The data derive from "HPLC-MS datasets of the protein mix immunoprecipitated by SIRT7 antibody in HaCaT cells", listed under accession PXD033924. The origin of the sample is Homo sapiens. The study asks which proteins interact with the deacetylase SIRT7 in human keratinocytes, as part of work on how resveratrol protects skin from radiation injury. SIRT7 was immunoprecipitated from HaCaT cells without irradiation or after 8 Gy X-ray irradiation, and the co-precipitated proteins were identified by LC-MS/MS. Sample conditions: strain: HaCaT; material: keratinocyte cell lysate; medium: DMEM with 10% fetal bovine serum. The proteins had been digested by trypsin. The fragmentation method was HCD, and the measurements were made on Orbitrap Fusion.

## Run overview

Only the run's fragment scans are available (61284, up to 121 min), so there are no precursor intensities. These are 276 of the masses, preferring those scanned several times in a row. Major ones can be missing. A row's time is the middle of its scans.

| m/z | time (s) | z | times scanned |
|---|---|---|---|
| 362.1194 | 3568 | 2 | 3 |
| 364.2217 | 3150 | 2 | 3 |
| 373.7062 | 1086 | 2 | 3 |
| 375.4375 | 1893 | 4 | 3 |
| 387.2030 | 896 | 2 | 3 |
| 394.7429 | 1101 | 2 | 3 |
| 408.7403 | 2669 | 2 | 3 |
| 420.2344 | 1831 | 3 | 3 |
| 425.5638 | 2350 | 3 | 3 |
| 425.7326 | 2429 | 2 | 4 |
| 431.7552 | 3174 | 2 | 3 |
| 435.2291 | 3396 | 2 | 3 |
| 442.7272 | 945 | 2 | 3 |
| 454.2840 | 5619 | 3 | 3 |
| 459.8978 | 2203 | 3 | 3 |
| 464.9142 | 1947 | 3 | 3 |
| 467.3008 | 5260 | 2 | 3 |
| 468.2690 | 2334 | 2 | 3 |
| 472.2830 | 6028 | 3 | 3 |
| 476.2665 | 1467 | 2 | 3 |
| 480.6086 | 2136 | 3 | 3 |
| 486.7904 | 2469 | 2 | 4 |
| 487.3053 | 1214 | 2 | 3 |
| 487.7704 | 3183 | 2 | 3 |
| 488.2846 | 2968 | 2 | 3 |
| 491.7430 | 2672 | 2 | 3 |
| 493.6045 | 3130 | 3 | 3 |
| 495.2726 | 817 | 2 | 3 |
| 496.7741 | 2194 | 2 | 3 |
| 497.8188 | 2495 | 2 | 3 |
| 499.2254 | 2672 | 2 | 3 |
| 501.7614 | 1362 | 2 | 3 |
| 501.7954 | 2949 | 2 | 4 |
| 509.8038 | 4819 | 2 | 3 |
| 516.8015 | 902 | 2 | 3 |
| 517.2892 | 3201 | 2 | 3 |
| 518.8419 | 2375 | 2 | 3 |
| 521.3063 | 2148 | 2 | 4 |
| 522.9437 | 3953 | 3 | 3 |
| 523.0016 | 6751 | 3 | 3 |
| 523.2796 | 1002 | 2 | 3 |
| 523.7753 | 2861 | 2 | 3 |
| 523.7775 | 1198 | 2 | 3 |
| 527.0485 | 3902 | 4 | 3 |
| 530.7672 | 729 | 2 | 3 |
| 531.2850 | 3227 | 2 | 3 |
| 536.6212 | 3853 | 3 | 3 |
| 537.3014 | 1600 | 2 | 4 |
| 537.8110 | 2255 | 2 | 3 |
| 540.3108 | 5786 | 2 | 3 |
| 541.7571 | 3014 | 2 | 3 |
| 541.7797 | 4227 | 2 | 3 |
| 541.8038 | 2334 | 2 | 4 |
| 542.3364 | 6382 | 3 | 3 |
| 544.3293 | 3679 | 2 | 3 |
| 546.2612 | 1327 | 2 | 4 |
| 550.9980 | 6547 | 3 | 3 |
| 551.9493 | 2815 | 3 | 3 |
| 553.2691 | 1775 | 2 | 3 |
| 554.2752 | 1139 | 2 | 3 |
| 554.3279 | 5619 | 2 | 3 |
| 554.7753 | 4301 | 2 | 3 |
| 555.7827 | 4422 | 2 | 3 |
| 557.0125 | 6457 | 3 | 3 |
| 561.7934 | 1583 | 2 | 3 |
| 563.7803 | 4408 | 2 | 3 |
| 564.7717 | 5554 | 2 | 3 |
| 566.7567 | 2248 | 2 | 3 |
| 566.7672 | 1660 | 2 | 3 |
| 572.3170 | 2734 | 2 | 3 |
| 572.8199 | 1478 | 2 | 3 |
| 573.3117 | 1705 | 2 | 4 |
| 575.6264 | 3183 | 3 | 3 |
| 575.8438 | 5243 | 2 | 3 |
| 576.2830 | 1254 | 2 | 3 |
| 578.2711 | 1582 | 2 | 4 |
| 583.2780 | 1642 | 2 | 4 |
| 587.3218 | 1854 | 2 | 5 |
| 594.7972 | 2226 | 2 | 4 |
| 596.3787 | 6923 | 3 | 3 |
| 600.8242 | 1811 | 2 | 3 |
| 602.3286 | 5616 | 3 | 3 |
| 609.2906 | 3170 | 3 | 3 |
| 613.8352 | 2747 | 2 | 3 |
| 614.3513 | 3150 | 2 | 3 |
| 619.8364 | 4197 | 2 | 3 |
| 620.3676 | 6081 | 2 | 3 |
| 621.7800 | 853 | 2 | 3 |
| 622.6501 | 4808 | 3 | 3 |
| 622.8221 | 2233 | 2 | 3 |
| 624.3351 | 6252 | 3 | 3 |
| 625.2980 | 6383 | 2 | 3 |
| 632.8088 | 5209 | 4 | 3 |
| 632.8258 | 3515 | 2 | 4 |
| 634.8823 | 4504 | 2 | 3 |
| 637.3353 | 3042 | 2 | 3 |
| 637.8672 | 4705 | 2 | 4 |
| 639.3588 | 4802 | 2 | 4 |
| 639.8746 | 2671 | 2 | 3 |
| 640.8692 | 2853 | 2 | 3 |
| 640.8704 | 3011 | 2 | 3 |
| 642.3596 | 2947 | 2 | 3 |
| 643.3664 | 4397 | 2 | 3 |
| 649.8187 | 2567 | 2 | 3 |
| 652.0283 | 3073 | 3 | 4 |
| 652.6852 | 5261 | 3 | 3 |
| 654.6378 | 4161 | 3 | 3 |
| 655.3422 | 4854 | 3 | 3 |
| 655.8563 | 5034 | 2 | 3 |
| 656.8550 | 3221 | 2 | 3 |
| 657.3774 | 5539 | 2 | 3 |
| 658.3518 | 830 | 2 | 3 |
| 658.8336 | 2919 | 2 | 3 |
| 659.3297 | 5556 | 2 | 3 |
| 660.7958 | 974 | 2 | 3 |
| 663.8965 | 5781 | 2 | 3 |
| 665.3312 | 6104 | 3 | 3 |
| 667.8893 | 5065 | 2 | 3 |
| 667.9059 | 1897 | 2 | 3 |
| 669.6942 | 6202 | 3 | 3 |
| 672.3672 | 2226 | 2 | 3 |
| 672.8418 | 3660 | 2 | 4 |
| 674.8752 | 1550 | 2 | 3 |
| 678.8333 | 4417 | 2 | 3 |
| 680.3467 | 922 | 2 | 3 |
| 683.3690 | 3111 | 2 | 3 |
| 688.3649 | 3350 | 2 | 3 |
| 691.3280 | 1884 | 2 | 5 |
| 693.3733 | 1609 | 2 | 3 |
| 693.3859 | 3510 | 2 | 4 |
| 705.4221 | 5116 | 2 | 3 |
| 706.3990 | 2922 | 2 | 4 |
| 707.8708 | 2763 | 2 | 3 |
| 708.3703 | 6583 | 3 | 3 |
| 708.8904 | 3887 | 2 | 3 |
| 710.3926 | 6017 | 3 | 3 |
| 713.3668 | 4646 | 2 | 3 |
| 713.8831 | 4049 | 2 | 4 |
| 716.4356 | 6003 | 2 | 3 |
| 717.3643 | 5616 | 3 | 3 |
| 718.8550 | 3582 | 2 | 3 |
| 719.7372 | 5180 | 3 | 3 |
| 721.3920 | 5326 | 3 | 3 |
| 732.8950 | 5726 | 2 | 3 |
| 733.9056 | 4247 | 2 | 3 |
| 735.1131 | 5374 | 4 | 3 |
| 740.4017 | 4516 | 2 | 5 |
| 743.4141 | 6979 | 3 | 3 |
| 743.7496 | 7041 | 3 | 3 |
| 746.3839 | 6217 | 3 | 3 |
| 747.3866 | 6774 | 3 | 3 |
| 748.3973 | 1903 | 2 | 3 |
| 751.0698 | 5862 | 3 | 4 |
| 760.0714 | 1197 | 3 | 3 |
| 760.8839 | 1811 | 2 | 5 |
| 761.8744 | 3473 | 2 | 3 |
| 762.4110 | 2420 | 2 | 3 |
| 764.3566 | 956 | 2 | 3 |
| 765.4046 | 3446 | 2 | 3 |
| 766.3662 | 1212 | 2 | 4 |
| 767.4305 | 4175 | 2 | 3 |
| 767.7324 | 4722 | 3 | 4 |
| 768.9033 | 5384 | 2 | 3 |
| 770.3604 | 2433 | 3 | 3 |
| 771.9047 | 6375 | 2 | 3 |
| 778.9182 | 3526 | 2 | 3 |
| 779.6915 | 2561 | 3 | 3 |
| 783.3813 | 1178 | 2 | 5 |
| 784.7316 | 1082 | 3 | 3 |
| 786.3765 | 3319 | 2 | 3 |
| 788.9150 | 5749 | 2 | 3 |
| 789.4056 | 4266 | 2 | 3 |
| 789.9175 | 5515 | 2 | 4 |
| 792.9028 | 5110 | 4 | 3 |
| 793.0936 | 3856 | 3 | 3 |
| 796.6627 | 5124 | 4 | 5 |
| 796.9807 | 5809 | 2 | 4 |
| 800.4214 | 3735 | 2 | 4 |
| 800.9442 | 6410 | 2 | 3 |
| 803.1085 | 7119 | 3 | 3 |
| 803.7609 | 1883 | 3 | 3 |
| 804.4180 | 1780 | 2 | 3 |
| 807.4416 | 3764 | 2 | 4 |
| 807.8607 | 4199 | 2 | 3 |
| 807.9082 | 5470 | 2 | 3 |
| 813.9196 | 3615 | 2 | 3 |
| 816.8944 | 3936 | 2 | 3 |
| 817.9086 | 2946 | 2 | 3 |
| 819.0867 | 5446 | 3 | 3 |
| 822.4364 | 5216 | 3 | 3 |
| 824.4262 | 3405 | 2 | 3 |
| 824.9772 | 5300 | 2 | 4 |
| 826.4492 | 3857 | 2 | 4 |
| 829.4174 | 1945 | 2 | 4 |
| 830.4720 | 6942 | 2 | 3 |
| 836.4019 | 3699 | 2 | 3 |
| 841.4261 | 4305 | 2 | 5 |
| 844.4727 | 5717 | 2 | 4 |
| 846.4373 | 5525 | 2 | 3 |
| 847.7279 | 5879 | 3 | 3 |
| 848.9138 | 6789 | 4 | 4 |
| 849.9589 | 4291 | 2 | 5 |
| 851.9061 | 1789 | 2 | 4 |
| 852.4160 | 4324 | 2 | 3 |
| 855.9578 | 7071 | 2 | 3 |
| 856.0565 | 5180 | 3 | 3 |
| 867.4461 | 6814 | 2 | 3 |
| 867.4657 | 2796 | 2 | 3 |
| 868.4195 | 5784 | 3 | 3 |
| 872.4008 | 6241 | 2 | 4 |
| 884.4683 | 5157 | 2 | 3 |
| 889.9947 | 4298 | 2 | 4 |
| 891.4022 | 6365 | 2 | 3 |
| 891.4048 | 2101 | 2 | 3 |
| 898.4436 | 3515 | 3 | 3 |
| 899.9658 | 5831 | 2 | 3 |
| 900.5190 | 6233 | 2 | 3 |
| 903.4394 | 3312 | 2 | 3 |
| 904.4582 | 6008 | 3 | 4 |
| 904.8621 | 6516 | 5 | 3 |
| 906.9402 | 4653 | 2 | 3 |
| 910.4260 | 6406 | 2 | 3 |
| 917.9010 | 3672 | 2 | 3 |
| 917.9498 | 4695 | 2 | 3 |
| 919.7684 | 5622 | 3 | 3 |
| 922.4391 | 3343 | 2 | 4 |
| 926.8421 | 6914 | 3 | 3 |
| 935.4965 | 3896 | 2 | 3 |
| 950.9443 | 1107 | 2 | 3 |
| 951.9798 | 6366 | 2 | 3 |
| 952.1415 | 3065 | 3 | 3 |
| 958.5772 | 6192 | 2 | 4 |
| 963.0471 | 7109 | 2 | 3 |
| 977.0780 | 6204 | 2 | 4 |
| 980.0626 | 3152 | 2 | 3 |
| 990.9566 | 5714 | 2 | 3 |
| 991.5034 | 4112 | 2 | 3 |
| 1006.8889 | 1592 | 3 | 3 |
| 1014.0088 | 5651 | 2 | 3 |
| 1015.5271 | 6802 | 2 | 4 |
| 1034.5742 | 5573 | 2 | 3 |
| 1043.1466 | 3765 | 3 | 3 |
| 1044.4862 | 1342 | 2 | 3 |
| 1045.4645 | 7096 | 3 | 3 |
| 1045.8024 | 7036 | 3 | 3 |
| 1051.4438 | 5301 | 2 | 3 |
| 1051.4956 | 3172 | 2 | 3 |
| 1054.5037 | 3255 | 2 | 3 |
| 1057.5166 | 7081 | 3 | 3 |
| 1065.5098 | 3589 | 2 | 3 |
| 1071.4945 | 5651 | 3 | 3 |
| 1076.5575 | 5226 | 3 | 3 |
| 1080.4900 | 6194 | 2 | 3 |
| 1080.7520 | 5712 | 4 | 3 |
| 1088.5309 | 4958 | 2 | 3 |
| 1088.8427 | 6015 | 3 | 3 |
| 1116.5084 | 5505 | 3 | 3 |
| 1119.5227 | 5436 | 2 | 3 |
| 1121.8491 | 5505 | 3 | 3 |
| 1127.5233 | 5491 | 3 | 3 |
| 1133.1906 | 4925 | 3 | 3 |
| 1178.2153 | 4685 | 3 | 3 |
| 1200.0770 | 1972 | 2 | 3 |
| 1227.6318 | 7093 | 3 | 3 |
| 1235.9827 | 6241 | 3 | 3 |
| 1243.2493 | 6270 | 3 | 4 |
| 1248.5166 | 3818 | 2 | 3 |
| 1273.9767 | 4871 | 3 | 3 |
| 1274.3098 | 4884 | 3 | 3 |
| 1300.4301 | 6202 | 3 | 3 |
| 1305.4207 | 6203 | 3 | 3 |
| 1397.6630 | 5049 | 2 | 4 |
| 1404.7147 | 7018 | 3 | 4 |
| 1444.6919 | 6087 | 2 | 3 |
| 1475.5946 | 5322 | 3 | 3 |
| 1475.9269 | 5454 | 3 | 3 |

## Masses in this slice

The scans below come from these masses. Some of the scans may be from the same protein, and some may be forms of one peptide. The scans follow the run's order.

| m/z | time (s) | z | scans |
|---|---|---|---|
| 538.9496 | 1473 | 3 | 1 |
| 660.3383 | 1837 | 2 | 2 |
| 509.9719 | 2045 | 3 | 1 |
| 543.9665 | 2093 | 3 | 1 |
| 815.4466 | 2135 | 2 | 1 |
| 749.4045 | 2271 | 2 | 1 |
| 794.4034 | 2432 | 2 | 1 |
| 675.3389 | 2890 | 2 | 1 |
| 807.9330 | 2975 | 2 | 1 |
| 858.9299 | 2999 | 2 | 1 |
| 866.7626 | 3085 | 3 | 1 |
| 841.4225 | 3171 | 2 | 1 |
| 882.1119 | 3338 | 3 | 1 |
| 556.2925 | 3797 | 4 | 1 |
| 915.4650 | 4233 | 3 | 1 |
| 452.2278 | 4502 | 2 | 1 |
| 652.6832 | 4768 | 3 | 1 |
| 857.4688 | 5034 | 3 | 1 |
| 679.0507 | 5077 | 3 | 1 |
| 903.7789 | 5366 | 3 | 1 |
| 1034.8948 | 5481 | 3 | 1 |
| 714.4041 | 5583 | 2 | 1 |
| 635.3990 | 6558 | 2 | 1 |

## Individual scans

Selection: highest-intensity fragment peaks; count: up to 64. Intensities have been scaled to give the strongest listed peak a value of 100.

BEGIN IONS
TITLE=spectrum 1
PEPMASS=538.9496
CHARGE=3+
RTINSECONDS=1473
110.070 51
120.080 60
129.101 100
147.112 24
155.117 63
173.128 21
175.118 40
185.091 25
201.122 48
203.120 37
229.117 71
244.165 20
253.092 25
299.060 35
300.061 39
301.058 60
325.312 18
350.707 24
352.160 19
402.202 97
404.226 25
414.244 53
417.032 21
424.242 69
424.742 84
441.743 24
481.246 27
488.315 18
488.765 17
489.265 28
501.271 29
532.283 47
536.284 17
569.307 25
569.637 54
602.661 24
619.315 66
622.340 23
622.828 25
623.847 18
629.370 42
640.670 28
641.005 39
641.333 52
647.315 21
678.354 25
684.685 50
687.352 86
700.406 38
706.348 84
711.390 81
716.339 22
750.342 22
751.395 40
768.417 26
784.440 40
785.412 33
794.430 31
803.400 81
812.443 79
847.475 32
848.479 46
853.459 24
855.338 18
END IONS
What each peak is:
175.118 y1
402.202 y9 2+
404.226 y4
532.283 y6
619.315 y7
622.340 b5-H2O
706.348 y8
711.390 b6
784.440 a7
794.430 b7-H2O
803.400 y9
812.443 b7
Potential peptides:
- RPWLSATPSSGASAAR, 90%

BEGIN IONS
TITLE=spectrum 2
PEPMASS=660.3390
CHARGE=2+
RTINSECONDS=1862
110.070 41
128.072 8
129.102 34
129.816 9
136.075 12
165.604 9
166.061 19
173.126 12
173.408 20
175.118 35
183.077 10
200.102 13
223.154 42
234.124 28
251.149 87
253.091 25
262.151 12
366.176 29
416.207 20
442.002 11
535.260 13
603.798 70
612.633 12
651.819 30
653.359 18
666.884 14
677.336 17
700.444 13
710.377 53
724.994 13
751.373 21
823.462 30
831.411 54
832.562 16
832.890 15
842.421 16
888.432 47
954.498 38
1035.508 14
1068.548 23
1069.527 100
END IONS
What each peak is:
110.070 imm(H)
175.118 y1
223.154 a2
251.149 b2
253.091 internal HD
366.176 b3
535.260 y9 2+
603.798 y10 2+
651.819 parent-NH3 2+
653.359 y5
710.377 y6
823.462 y7
954.498 y8
1069.527 y9
Potential peptides:
- LHDMLGPHMLR, 99%

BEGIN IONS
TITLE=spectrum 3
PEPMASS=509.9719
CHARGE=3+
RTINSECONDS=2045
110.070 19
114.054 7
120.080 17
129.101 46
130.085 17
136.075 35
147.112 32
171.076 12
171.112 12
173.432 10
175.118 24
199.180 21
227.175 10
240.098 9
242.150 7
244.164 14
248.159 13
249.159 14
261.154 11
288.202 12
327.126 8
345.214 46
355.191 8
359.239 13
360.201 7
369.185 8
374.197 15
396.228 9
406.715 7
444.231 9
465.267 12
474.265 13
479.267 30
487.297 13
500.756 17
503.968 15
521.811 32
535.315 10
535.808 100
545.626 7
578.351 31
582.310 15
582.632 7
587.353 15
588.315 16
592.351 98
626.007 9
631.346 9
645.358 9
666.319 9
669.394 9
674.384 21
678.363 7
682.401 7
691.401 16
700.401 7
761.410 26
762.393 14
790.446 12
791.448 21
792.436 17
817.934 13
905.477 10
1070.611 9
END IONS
What each peak is:
129.101 y1-H2O
130.085 y1-NH3
147.112 y1
248.159 y2
345.214 y3
374.197 b6 2+
479.267 b8 2+
503.968 parent-H2O 3+
535.808 b9 2+
592.351 b10 2+
682.401 b12-H2O 2+
691.401 b12 2+
1070.611 b9
Potential peptides:
- [-17.0265]-QRPRPEPLIIPTK, 99%

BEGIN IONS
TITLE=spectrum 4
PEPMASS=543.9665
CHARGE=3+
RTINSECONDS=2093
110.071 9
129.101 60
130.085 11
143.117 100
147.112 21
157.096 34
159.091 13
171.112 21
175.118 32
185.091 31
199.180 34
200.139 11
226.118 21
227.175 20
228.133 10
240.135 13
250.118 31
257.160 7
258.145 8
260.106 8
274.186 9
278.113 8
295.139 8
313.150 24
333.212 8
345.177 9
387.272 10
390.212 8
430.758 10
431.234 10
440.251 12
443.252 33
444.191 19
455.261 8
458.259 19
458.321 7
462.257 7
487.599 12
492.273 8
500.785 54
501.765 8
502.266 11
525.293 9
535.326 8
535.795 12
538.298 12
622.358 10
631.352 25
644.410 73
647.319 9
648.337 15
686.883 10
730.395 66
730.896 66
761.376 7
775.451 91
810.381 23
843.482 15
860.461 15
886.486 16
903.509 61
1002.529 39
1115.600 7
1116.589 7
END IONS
What each peak is:
129.101 y1-H2O
130.085 y1-NH3
143.117 a2
147.112 y1
159.091 imm(W)
171.112 b2
240.135 b3-H2O
258.145 b3
333.212 y3
345.177 internal SEK
458.259 internal LSEK
462.257 y4
501.765 y8 2+
538.298 parent-NH3 3+
622.358 y10 2+
648.337 y5
686.883 y11 2+
730.395 y12 2+
730.896 y12 2+ isotope
1002.529 y8
1115.600 y9
Potential peptides:
- GLSEKLPEKWESVK, 99%
Likely also present: SPQMVSAIVR, charge 2, m/z 544.30; its peaks: y1 175.118, b2 185.091, y2 274.186, b3 313.150, y3 387.272, b4 444.191, y6 644.410, y7 775.451, y8 903.509

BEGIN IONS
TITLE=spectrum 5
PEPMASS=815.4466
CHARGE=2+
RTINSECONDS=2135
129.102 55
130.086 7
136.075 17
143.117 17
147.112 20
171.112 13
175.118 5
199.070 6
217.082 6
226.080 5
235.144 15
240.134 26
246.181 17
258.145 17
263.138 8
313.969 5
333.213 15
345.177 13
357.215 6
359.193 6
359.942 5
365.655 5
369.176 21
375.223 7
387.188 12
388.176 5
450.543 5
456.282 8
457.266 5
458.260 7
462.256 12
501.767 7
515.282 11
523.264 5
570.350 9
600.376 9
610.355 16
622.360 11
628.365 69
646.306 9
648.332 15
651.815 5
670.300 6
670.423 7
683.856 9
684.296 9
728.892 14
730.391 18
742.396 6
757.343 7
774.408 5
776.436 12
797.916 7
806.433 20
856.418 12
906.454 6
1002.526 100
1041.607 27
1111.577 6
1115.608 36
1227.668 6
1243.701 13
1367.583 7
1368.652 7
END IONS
The same neutral mass as scan 4, in a different charge state. Recurring here: scan 4's y3, y4, y5, y8, y8 2+, y9, y10 2+ and y12 2+.
What each peak is:
129.102 y1-H2O
130.086 y1-NH3
143.117 a2
147.112 y1
171.112 b2
199.070 internal SE-H2O
217.082 internal SE
240.134 b3-H2O
246.181 y2
258.145 b3
333.213 y3
345.177 internal SEK
359.193 a4
369.176 b4-H2O
387.188 b4
458.260 internal LSEK
462.256 y4
501.767 y8 2+
515.282 b5
610.355 b6-H2O
622.360 y10 2+
628.365 b6
648.332 y5
683.856 b12-H2O 2+
730.391 y12 2+
742.396 b13 2+
776.436 y6
806.433 parent-H2O 2+
1002.526 y8
1115.608 y9
1243.701 y10
Potential peptides:
- GLSEKLPEKWESVK, 99%

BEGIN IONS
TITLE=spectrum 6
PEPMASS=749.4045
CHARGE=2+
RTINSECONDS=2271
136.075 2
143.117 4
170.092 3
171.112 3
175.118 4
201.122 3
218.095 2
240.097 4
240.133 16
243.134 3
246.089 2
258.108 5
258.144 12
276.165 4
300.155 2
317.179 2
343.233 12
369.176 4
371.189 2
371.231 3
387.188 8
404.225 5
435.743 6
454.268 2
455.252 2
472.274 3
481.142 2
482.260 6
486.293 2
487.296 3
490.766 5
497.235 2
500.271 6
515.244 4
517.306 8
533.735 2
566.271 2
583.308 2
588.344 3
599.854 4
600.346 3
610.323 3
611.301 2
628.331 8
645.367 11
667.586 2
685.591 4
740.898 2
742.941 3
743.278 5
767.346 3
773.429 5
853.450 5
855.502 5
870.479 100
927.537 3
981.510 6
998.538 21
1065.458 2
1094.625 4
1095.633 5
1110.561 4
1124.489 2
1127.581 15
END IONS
What each peak is:
143.117 internal GL-CO
171.112 internal GL
175.118 y1
201.122 b2
240.097 internal EQ-H2O
240.133 b3-H2O
243.134 internal LE
258.108 internal EQ
258.144 b3
276.165 y2
300.155 internal GLE
343.233 a4
371.231 b4
387.188 internal SGLE
404.225 y3
435.743 y8 2+
472.274 a5
482.260 b5-H2O
490.766 y9-H2O 2+
500.271 b5
517.306 y4
588.344 y5
610.323 b6-H2O
611.301 b6-NH3
628.331 b6
645.367 y6
740.898 parent-NH3 2+
773.429 y7
853.450 b8
870.479 y8
981.510 b10
998.538 y9
1110.561 y10-NH3
1127.581 y10
Potential peptides:
- LSGLEQPQGALQTR, 99%

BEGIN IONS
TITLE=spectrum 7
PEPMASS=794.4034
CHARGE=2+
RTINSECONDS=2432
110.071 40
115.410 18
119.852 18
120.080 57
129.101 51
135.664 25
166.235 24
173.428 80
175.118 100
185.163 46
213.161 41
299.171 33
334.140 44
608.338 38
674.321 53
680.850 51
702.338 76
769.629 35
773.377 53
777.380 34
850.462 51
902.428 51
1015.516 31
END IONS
What each peak is:
175.118 y1
185.163 a2
213.161 b2
702.338 y6
773.377 y7
902.428 y8
1015.516 y9
Potential peptides:
- VLSDSALEAPEATER, 90%

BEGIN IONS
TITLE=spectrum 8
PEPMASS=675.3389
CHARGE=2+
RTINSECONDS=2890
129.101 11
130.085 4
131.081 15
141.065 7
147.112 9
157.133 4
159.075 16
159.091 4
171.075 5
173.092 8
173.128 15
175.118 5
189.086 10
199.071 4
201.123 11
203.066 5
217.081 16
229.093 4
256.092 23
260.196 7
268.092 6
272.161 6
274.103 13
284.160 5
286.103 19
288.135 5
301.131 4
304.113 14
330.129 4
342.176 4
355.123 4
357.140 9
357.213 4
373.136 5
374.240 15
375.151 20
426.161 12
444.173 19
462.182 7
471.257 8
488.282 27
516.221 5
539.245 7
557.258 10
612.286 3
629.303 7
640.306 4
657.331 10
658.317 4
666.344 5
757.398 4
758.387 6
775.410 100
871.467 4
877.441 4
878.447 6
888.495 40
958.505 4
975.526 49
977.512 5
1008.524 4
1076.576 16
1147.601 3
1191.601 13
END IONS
What each peak is:
175.118 y1
330.129 internal VDD
557.258 y5-H2O
657.331 y6-NH3
658.317 b6-H2O
666.344 parent-H2O 2+
757.398 b7-H2O
758.387 b7-NH3
775.410 b7
871.467 y8-NH3
888.495 y8
Potential peptides:
- KDAM[+15.9949]ITVDDGIR, 40%
- anything else, 60%

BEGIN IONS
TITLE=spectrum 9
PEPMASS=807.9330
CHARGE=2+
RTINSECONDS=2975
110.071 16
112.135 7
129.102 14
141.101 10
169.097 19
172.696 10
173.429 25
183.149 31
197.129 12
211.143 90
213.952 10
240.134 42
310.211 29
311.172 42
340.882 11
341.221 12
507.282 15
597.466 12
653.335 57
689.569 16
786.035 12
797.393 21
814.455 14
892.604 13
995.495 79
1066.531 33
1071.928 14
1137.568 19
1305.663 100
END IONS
What each peak is:
110.071 imm(H)
129.102 y1-H2O
141.101 internal PA-CO
169.097 internal PA
183.149 a2
197.129 internal PV
211.143 b2
240.134 internal PAA
310.211 b3
311.172 internal PAAA
653.335 y12 2+
797.393 y6
995.495 y8
1066.531 y9
1137.568 y10
1305.663 y12
Potential peptides:
- LPVPAAAPTPWETHK, 90%

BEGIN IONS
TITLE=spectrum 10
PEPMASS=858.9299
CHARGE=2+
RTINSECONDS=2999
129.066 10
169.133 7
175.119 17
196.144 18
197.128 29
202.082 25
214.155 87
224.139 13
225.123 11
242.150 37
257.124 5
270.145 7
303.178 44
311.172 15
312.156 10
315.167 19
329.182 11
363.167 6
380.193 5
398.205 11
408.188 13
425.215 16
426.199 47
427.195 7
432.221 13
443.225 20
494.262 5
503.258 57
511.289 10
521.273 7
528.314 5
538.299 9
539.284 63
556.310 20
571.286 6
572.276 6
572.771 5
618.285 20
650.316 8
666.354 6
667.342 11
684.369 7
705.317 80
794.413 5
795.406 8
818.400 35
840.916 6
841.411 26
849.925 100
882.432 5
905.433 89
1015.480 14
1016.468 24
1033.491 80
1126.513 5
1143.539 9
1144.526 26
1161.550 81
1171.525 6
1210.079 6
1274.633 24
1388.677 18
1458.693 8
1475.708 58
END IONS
What each peak is:
175.119 y1
202.082 internal SN
214.155 a2
224.139 b2-H2O
225.123 b2-NH3
242.150 b2
257.124 internal QQ
303.178 y2
311.172 b3-H2O
312.156 b3-NH3
315.167 internal ISN
329.182 b3
425.215 b4-H2O
426.199 b4-NH3
432.221 y3
443.225 b4
503.258 y4
528.314 a5
538.299 b5-H2O
539.284 b5-NH3
556.310 b5
572.276 y10-H2O 2+
572.771 y10-NH3 2+
618.285 y5
666.354 b6-H2O
667.342 b6-NH3
684.369 b6
705.317 y6
794.413 b7-H2O
795.406 b7-NH3
818.400 y7
849.925 parent-H2O 2+
882.432 b8-NH3
905.433 y8
1015.480 y9-H2O
1016.468 y9-NH3
1033.491 y9
1143.539 y10-H2O
1144.526 y10-NH3
1161.550 y10
1274.633 y11
1388.677 y12
1458.693 y13-NH3
1475.708 y13
Potential peptides:
- QISNLQQSISDAEQR, 99%

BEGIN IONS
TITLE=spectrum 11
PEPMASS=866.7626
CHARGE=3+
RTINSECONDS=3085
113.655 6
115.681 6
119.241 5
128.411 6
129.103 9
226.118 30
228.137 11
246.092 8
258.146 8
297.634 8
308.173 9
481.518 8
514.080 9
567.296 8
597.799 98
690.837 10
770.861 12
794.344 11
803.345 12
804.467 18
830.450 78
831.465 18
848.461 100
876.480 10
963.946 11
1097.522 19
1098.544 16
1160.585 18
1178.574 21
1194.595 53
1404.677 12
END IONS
What each peak is:
129.103 y1-H2O
226.118 b2-NH3
597.799 b12 2+
690.837 b13 2+
1178.574 y21 2+
1194.595 b12
1404.677 y11
Potential peptides:
- KNRPPGAADN[+0.9840]TAWAVM[+15.9949]TPQELWK, 35%
- LGHPEALSAGTGSPQPPSFTYAQQR with an M+1 precursor, 15%
- KN[+0.9840]RPPGAADNTAWAVM[+15.9949]TPQELWK, 10%
- anything else, 40%

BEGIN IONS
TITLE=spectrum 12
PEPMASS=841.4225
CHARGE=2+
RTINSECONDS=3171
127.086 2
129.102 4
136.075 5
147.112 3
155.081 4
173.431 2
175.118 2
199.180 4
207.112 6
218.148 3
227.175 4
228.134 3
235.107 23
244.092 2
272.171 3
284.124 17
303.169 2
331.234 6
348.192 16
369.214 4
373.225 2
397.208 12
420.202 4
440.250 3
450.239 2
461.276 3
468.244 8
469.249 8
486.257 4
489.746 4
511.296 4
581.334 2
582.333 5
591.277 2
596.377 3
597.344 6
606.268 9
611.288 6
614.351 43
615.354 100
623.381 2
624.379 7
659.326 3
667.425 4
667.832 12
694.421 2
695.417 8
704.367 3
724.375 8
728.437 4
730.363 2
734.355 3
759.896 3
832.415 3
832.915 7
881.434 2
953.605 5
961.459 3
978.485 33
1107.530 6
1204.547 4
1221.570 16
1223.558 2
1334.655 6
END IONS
What each peak is:
136.075 imm(Y)
175.118 y1
207.112 a2
235.107 b2
348.192 b3
373.225 internal PFK
420.202 y3
461.276 b4
489.746 y8 2+
606.268 y5
611.288 y10 2+
659.326 y11-NH3 2+
667.832 y11 2+
704.367 b6
724.375 y12 2+
734.355 y6
759.896 y13 2+
832.415 parent-H2O 2+
832.915 parent-NH3 2+
881.434 y7
961.459 y8-NH3
978.485 y8
1107.530 y9
1204.547 y10-NH3
1221.570 y10
1334.655 y11
Potential peptides:
- YAILNEPFKGEMNR, 99%

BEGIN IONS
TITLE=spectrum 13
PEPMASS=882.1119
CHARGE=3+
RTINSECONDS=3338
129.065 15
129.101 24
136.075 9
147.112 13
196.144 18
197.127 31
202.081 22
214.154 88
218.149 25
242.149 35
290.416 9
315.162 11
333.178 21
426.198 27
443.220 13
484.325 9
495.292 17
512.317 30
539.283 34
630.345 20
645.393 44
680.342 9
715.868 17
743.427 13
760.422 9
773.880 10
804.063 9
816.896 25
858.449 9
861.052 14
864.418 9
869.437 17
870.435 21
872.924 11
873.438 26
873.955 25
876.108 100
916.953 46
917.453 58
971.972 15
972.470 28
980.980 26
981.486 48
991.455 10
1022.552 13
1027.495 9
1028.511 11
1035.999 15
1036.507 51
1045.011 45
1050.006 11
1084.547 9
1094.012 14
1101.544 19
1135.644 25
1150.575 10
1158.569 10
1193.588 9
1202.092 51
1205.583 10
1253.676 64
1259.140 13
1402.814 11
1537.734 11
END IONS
What each peak is:
129.101 y1-H2O
147.112 y1
202.081 internal SN
214.154 a2
218.149 y2
242.149 b2
315.162 y3-H2O
333.178 y3
426.198 b4-NH3
443.220 b4
539.283 b5-NH3
645.393 y6
680.342 y12 2+
715.868 y13 2+
760.422 y7
816.896 y15 2+
864.418 y16-H2O 2+
869.437 b16-H2O 2+
873.438 y16 2+
876.108 parent-H2O 3+
916.953 y17 2+
917.453 y17 2+ isotope
971.972 y18-H2O 2+
972.470 y18-NH3 2+
980.980 y18 2+
981.486 y18 2+ isotope
991.455 b18-H2O 2+
1035.999 b19 2+
1036.507 y19-NH3 2+
1045.011 y19 2+
1101.544 y20 2+
1158.569 y21 2+
1193.588 y22-NH3 2+
1202.092 y22 2+
1205.583 b22-NH3 2+
Potential peptides:
- QISNLQQSISDAEQRGEN[+0.9840]ALKDAK, 98%

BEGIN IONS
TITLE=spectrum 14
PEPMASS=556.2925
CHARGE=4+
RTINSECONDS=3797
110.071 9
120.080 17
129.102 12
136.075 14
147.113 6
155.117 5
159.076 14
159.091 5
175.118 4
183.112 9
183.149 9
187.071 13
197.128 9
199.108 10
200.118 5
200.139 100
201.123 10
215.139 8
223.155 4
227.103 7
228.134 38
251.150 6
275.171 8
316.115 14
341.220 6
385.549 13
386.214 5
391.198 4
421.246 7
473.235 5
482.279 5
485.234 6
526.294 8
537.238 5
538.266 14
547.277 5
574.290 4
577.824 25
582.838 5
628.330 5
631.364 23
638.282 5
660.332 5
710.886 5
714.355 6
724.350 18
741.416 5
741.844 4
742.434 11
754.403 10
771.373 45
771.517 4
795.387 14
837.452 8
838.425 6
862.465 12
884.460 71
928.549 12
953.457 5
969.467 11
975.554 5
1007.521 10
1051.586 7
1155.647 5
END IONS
What each peak is:
110.071 imm(H)
120.080 imm(F)
175.118 y1
385.549 y10 3+
473.235 b4
482.279 y4
485.234 b10 2+
574.290 b12-H2O 2+
577.824 y10 2+
742.434 y6
928.549 y8
969.467 b10
Potential peptides:
- MGQRPAAGAEVPESVFLHLGR, 90%

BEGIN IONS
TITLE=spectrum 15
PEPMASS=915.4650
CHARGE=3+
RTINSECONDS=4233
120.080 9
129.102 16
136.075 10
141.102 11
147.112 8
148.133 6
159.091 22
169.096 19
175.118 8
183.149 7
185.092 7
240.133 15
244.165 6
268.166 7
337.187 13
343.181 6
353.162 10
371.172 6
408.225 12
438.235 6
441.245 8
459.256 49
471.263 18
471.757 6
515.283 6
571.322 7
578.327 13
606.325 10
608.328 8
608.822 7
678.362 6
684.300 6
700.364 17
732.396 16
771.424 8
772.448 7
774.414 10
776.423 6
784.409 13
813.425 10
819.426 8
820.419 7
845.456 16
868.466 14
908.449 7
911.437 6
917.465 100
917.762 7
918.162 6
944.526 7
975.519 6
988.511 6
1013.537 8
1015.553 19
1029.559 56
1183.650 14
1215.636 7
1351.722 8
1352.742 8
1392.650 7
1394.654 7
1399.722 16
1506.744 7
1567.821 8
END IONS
What each peak is:
120.080 imm(F)
141.102 a2
169.096 b2
175.118 y1
240.133 b3
337.187 b4
578.327 b6
819.426 b17-NH3 2+
1567.821 b16
Potential peptides:
- APAPLQFGGLRGSAPFSEKN[+0.9840]EQTPSR with an M+1 precursor, 30%
- APAPLQFGGLRGSAPFSEKNEQ[+0.9840]TPSR with an M+1 precursor, 10%
- anything else, 60%

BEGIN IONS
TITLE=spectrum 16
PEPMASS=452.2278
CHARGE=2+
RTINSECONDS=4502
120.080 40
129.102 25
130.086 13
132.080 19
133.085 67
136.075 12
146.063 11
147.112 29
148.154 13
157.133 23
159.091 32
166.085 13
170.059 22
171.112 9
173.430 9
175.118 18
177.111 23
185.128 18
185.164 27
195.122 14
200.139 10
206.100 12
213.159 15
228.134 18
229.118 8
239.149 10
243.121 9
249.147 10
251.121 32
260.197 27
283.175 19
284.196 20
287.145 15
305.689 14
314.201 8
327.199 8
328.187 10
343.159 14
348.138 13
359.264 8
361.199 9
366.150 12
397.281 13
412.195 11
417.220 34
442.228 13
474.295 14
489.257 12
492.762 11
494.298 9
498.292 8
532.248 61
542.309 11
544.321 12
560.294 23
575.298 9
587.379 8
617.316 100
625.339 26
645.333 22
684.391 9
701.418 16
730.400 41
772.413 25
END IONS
What each peak is:
146.063 a1
159.091 imm(W)
175.118 y1
287.145 b2
361.199 y2
489.257 y3
560.294 y4
617.316 y5
730.400 y6
Potential peptides:
- [+42.0106]-MLGAQWR, 99%

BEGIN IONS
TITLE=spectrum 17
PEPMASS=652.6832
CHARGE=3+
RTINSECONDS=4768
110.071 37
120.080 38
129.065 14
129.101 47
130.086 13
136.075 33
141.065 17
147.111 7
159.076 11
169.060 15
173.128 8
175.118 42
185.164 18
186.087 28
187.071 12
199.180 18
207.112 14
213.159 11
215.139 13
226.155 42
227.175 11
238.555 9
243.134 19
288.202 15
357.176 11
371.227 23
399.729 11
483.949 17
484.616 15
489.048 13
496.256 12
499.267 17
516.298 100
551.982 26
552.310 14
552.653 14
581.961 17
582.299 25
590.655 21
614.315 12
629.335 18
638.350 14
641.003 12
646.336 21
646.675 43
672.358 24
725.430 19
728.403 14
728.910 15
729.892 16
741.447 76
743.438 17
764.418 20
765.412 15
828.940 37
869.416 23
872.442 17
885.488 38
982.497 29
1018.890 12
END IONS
What each peak is:
110.071 imm(H)
120.080 imm(F)
159.076 a2
169.060 b2-H2O
175.118 y1
187.071 b2
288.202 y2
371.227 y6 2+
499.267 y4-NH3
516.298 y4
551.982 y14 3+
646.336 parent-H2O 3+
646.675 parent-NH3 3+
725.430 y12 2+
741.447 y6
869.416 b8
982.497 b9
Potential peptides:
- ADDGFHLLLMTPKPMIR with an M+1 precursor, 99%

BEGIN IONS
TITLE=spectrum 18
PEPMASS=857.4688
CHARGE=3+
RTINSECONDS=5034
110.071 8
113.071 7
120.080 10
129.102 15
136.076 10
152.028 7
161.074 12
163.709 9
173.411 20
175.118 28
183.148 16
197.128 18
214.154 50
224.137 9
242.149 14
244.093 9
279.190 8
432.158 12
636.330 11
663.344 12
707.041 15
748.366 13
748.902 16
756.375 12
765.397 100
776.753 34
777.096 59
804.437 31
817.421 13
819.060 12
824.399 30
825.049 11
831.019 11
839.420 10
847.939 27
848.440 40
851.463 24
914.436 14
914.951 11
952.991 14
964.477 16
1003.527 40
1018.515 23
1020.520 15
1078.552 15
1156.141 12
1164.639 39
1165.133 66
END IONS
What each peak is:
110.071 imm(H)
120.080 imm(F)
175.118 y1
214.154 a2
224.137 b2-H2O
242.149 b2
804.437 y8
817.421 y15 2+
851.463 parent-H2O 3+
952.991 y18 2+
1003.527 y19 2+
1156.141 y22-H2O 2+
1165.133 y22 2+
Potential peptides:
- QLPLLTSALHGLQQ[+0.9840]QHPAFSGVAR, 30%
- QLPLLTSALHGLQQQ[+0.9840]HPAFSGVAR, 25%
- QLPLLTSALHGLQ[+0.9840]QQHPAFSGVAR, 25%
- anything else, 20%
The doubt is over which residue is modified.

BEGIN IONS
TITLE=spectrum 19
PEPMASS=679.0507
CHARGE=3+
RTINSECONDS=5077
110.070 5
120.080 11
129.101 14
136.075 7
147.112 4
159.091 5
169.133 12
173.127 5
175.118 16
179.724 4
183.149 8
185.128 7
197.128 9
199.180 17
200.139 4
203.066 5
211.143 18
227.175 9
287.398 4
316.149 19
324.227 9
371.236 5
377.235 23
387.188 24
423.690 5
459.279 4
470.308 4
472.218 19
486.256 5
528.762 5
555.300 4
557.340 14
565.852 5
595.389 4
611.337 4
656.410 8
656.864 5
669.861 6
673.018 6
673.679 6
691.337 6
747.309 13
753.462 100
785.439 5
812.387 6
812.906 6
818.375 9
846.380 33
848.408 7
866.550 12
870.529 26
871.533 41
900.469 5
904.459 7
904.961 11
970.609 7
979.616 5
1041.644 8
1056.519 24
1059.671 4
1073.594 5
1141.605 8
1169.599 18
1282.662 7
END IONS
What each peak is:
169.133 internal VP-CO
175.118 y1
183.149 internal PL-CO
197.128 internal VP
199.180 internal LI-CO
211.143 internal PL
227.175 internal LI
324.227 internal PLI
371.236 y3
377.235 y7 2+
423.690 b8 2+
470.308 y4
472.218 b4
528.762 b10 2+
557.340 y5
595.389 y11 2+
656.410 y6
747.309 b7
753.462 y7
846.380 b8
866.550 y8
979.616 y9
1056.519 b10
1141.605 a11
1169.599 b11
1282.662 b12
Potential peptides:
- AREDSGMVPLIIPVSVPVR, 99%
Likely also present: SDLAVPSELALLK, charge 2, m/z 678.39; its peaks: y1 147.112, b2 203.066, b3 316.149, b4 387.188, b5 486.256, y8 870.529

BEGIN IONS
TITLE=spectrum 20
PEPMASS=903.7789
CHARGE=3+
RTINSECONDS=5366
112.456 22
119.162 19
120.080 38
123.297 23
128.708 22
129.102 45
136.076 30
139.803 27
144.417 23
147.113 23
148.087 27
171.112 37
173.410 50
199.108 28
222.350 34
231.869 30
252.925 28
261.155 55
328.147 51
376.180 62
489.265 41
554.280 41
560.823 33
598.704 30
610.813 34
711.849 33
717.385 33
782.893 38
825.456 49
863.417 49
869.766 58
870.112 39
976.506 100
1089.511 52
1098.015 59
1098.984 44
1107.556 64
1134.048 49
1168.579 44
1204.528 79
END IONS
What each peak is:
129.102 y1-H2O
136.076 imm(Y)
147.113 y1
171.112 b2
261.155 y3
376.180 y4
489.265 y5
554.280 b10 2+
610.813 b11 2+
717.385 y7
863.417 b8
976.506 b9
1089.511 y10
1107.556 b10
1204.528 y11
Potential peptides:
- LGGTKQDYLMLATLDENEEVIDGGK, 99%

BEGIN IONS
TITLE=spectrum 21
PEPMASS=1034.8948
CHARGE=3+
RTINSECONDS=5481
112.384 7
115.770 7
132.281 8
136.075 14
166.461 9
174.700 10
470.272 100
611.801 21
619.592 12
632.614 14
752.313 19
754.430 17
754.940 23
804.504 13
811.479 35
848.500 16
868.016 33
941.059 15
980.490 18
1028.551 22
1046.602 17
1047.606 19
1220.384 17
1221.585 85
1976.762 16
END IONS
What each peak is:
470.272 y4
754.430 b15 2+
848.500 b8
941.059 b18 2+
980.490 y10
1028.551 y21 2+
1046.602 b10
1047.606 b10 isotope
1221.585 y13
Potential peptides:
- VRPVLPGEPTPPPGLLLFPSGPGGPSDPPTR with an M+1 precursor, 35%
- anything else, 65%

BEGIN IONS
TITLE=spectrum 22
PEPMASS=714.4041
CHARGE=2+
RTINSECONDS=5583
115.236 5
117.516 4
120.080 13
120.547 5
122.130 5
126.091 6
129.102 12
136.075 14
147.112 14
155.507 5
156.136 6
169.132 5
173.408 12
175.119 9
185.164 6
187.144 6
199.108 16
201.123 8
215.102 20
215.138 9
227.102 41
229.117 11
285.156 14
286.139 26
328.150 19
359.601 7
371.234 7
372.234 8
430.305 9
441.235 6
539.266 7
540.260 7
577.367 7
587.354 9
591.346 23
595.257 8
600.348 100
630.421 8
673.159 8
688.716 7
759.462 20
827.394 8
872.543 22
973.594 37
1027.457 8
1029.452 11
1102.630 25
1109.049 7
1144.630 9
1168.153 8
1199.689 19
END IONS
What each peak is:
129.102 y1-H2O
147.112 y1
187.144 internal TL-CO
199.108 internal PE-CO
201.123 a2
215.138 internal TL
227.102 internal PE
229.117 b2
328.150 internal PET
371.234 y7-H2O 2+
430.305 y4
441.235 internal PETL
591.346 y11-H2O 2+
600.348 y11 2+
630.421 y6
759.462 y7
872.543 y8
973.594 y9
1102.630 y10
1199.689 y11
Potential peptides:
- LDPETLESLGLIK, 99%

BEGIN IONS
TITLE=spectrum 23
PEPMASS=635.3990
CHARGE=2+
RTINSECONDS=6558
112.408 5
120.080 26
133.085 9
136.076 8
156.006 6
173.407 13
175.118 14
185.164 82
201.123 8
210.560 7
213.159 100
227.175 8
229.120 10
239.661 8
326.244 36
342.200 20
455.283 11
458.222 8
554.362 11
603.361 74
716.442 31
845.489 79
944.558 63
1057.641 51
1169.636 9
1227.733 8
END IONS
What each peak is:
120.080 imm(F)
175.118 y1
185.164 a2
201.123 internal VE-CO
213.159 b2
227.175 internal LL
229.120 internal VE
326.244 b3
342.200 internal LVE
455.283 internal LLVE
603.361 y5
716.442 y6
845.489 y7
944.558 y8
1057.641 y9
Potential peptides:
- VLLVELPAFLR, 99%

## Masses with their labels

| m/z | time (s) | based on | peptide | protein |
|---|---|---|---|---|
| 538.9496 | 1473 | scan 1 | RPWLSATPSSGASAAR | DIDO1 |
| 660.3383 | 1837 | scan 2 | LHDMLGPHMLR | CHD4 |
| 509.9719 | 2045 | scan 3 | [-17.0265]-QRPRPEPLIIPTK | MIDEAS |
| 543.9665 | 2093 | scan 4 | GLSEKLPEKWESVK | RSL1D1 |
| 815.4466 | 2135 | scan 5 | GLSEKLPEKWESVK | RSL1D1 |
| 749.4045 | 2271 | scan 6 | LSGLEQPQGALQTR | WDR74 |
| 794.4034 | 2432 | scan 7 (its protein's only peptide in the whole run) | VLSDSALEAPEATER | EXPH5 (rests on one peptide) |
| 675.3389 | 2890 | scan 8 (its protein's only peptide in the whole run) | KDAM[+15.9949]ITVDDGIR (only a guess) | EPS8, if the peptide is right (rests on one peptide) |
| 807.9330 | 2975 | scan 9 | LPVPAAAPTPWETHK | TBL3 |
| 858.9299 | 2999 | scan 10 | QISNLQQSISDAEQR | KRT1 (or a close relative) |
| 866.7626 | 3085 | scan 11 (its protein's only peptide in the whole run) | KNRPPGAADN[+0.9840]TAWAVM[+15.9949]TPQELWK (only a guess) | CLUH, if the peptide is right (rests on one peptide) |
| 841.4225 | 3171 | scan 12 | YAILNEPFKGEMNR | CHD4 |
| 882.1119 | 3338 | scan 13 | QISNLQQSISDAEQRGEN[+0.9840]ALKDAK | KRT1 (or a close relative) |
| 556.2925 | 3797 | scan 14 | MGQRPAAGAEVPESVFLHLGR | TNFAIP2 |
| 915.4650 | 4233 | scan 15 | APAPLQFGGLRGSAPFSEKN[+0.9840]EQTPSR with an M+1 precursor (only a guess) | DIDO1, if the peptide is right |
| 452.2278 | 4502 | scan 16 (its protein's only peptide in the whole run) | [+42.0106]-MLGAQWR | MATR3 (rests on one peptide) |
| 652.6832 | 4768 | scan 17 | ADDGFHLLLMTPKPMIR with an M+1 precursor | NOL6 |
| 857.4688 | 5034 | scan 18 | QLPLLTSALHGLQQ[+0.9840]QHPAFSGVAR (only a guess) | NOL6, if the peptide is right |
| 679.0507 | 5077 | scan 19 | AREDSGMVPLIIPVSVPVR | MIDEAS |
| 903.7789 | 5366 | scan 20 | LGGTKQDYLMLATLDENEEVIDGGK | CEBPZ |
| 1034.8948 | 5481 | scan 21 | VRPVLPGEPTPPPGLLLFPSGPGGPSDPPTR with an M+1 precursor (only a guess) | KIFC1, if the peptide is right |
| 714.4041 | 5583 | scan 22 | LDPETLESLGLIK | THOC2 |
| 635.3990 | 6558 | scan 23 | VLLVELPAFLR | TNFAIP2 |

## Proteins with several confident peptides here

- Scans 2 and 12: 2 peptides of Chromodomain-helicase-DNA-binding protein 4 (CHD4, Q14839). These scans cover residues 946-956 and 1758-1771 of its 1912 residues.
- Scans 3 and 19: 2 peptides of Mitotic deacetylase-associated SANT domain protein (MIDEAS, Q6PJG2). These scans cover residues 516-534 and 602-614 of its 1045 residues.
- Scans 10 and 13: 2 peptides of Keratin, type II cytoskeletal 1 (KRT1, P04264). These scans cover residues 418-441 of its 644 residues.
- Scans 14 and 23: 2 peptides of Tumor necrosis factor alpha-induced protein 2 (TNFAIP2, Q03169). These scans cover residues 202-222 and 389-399 of its 654 residues.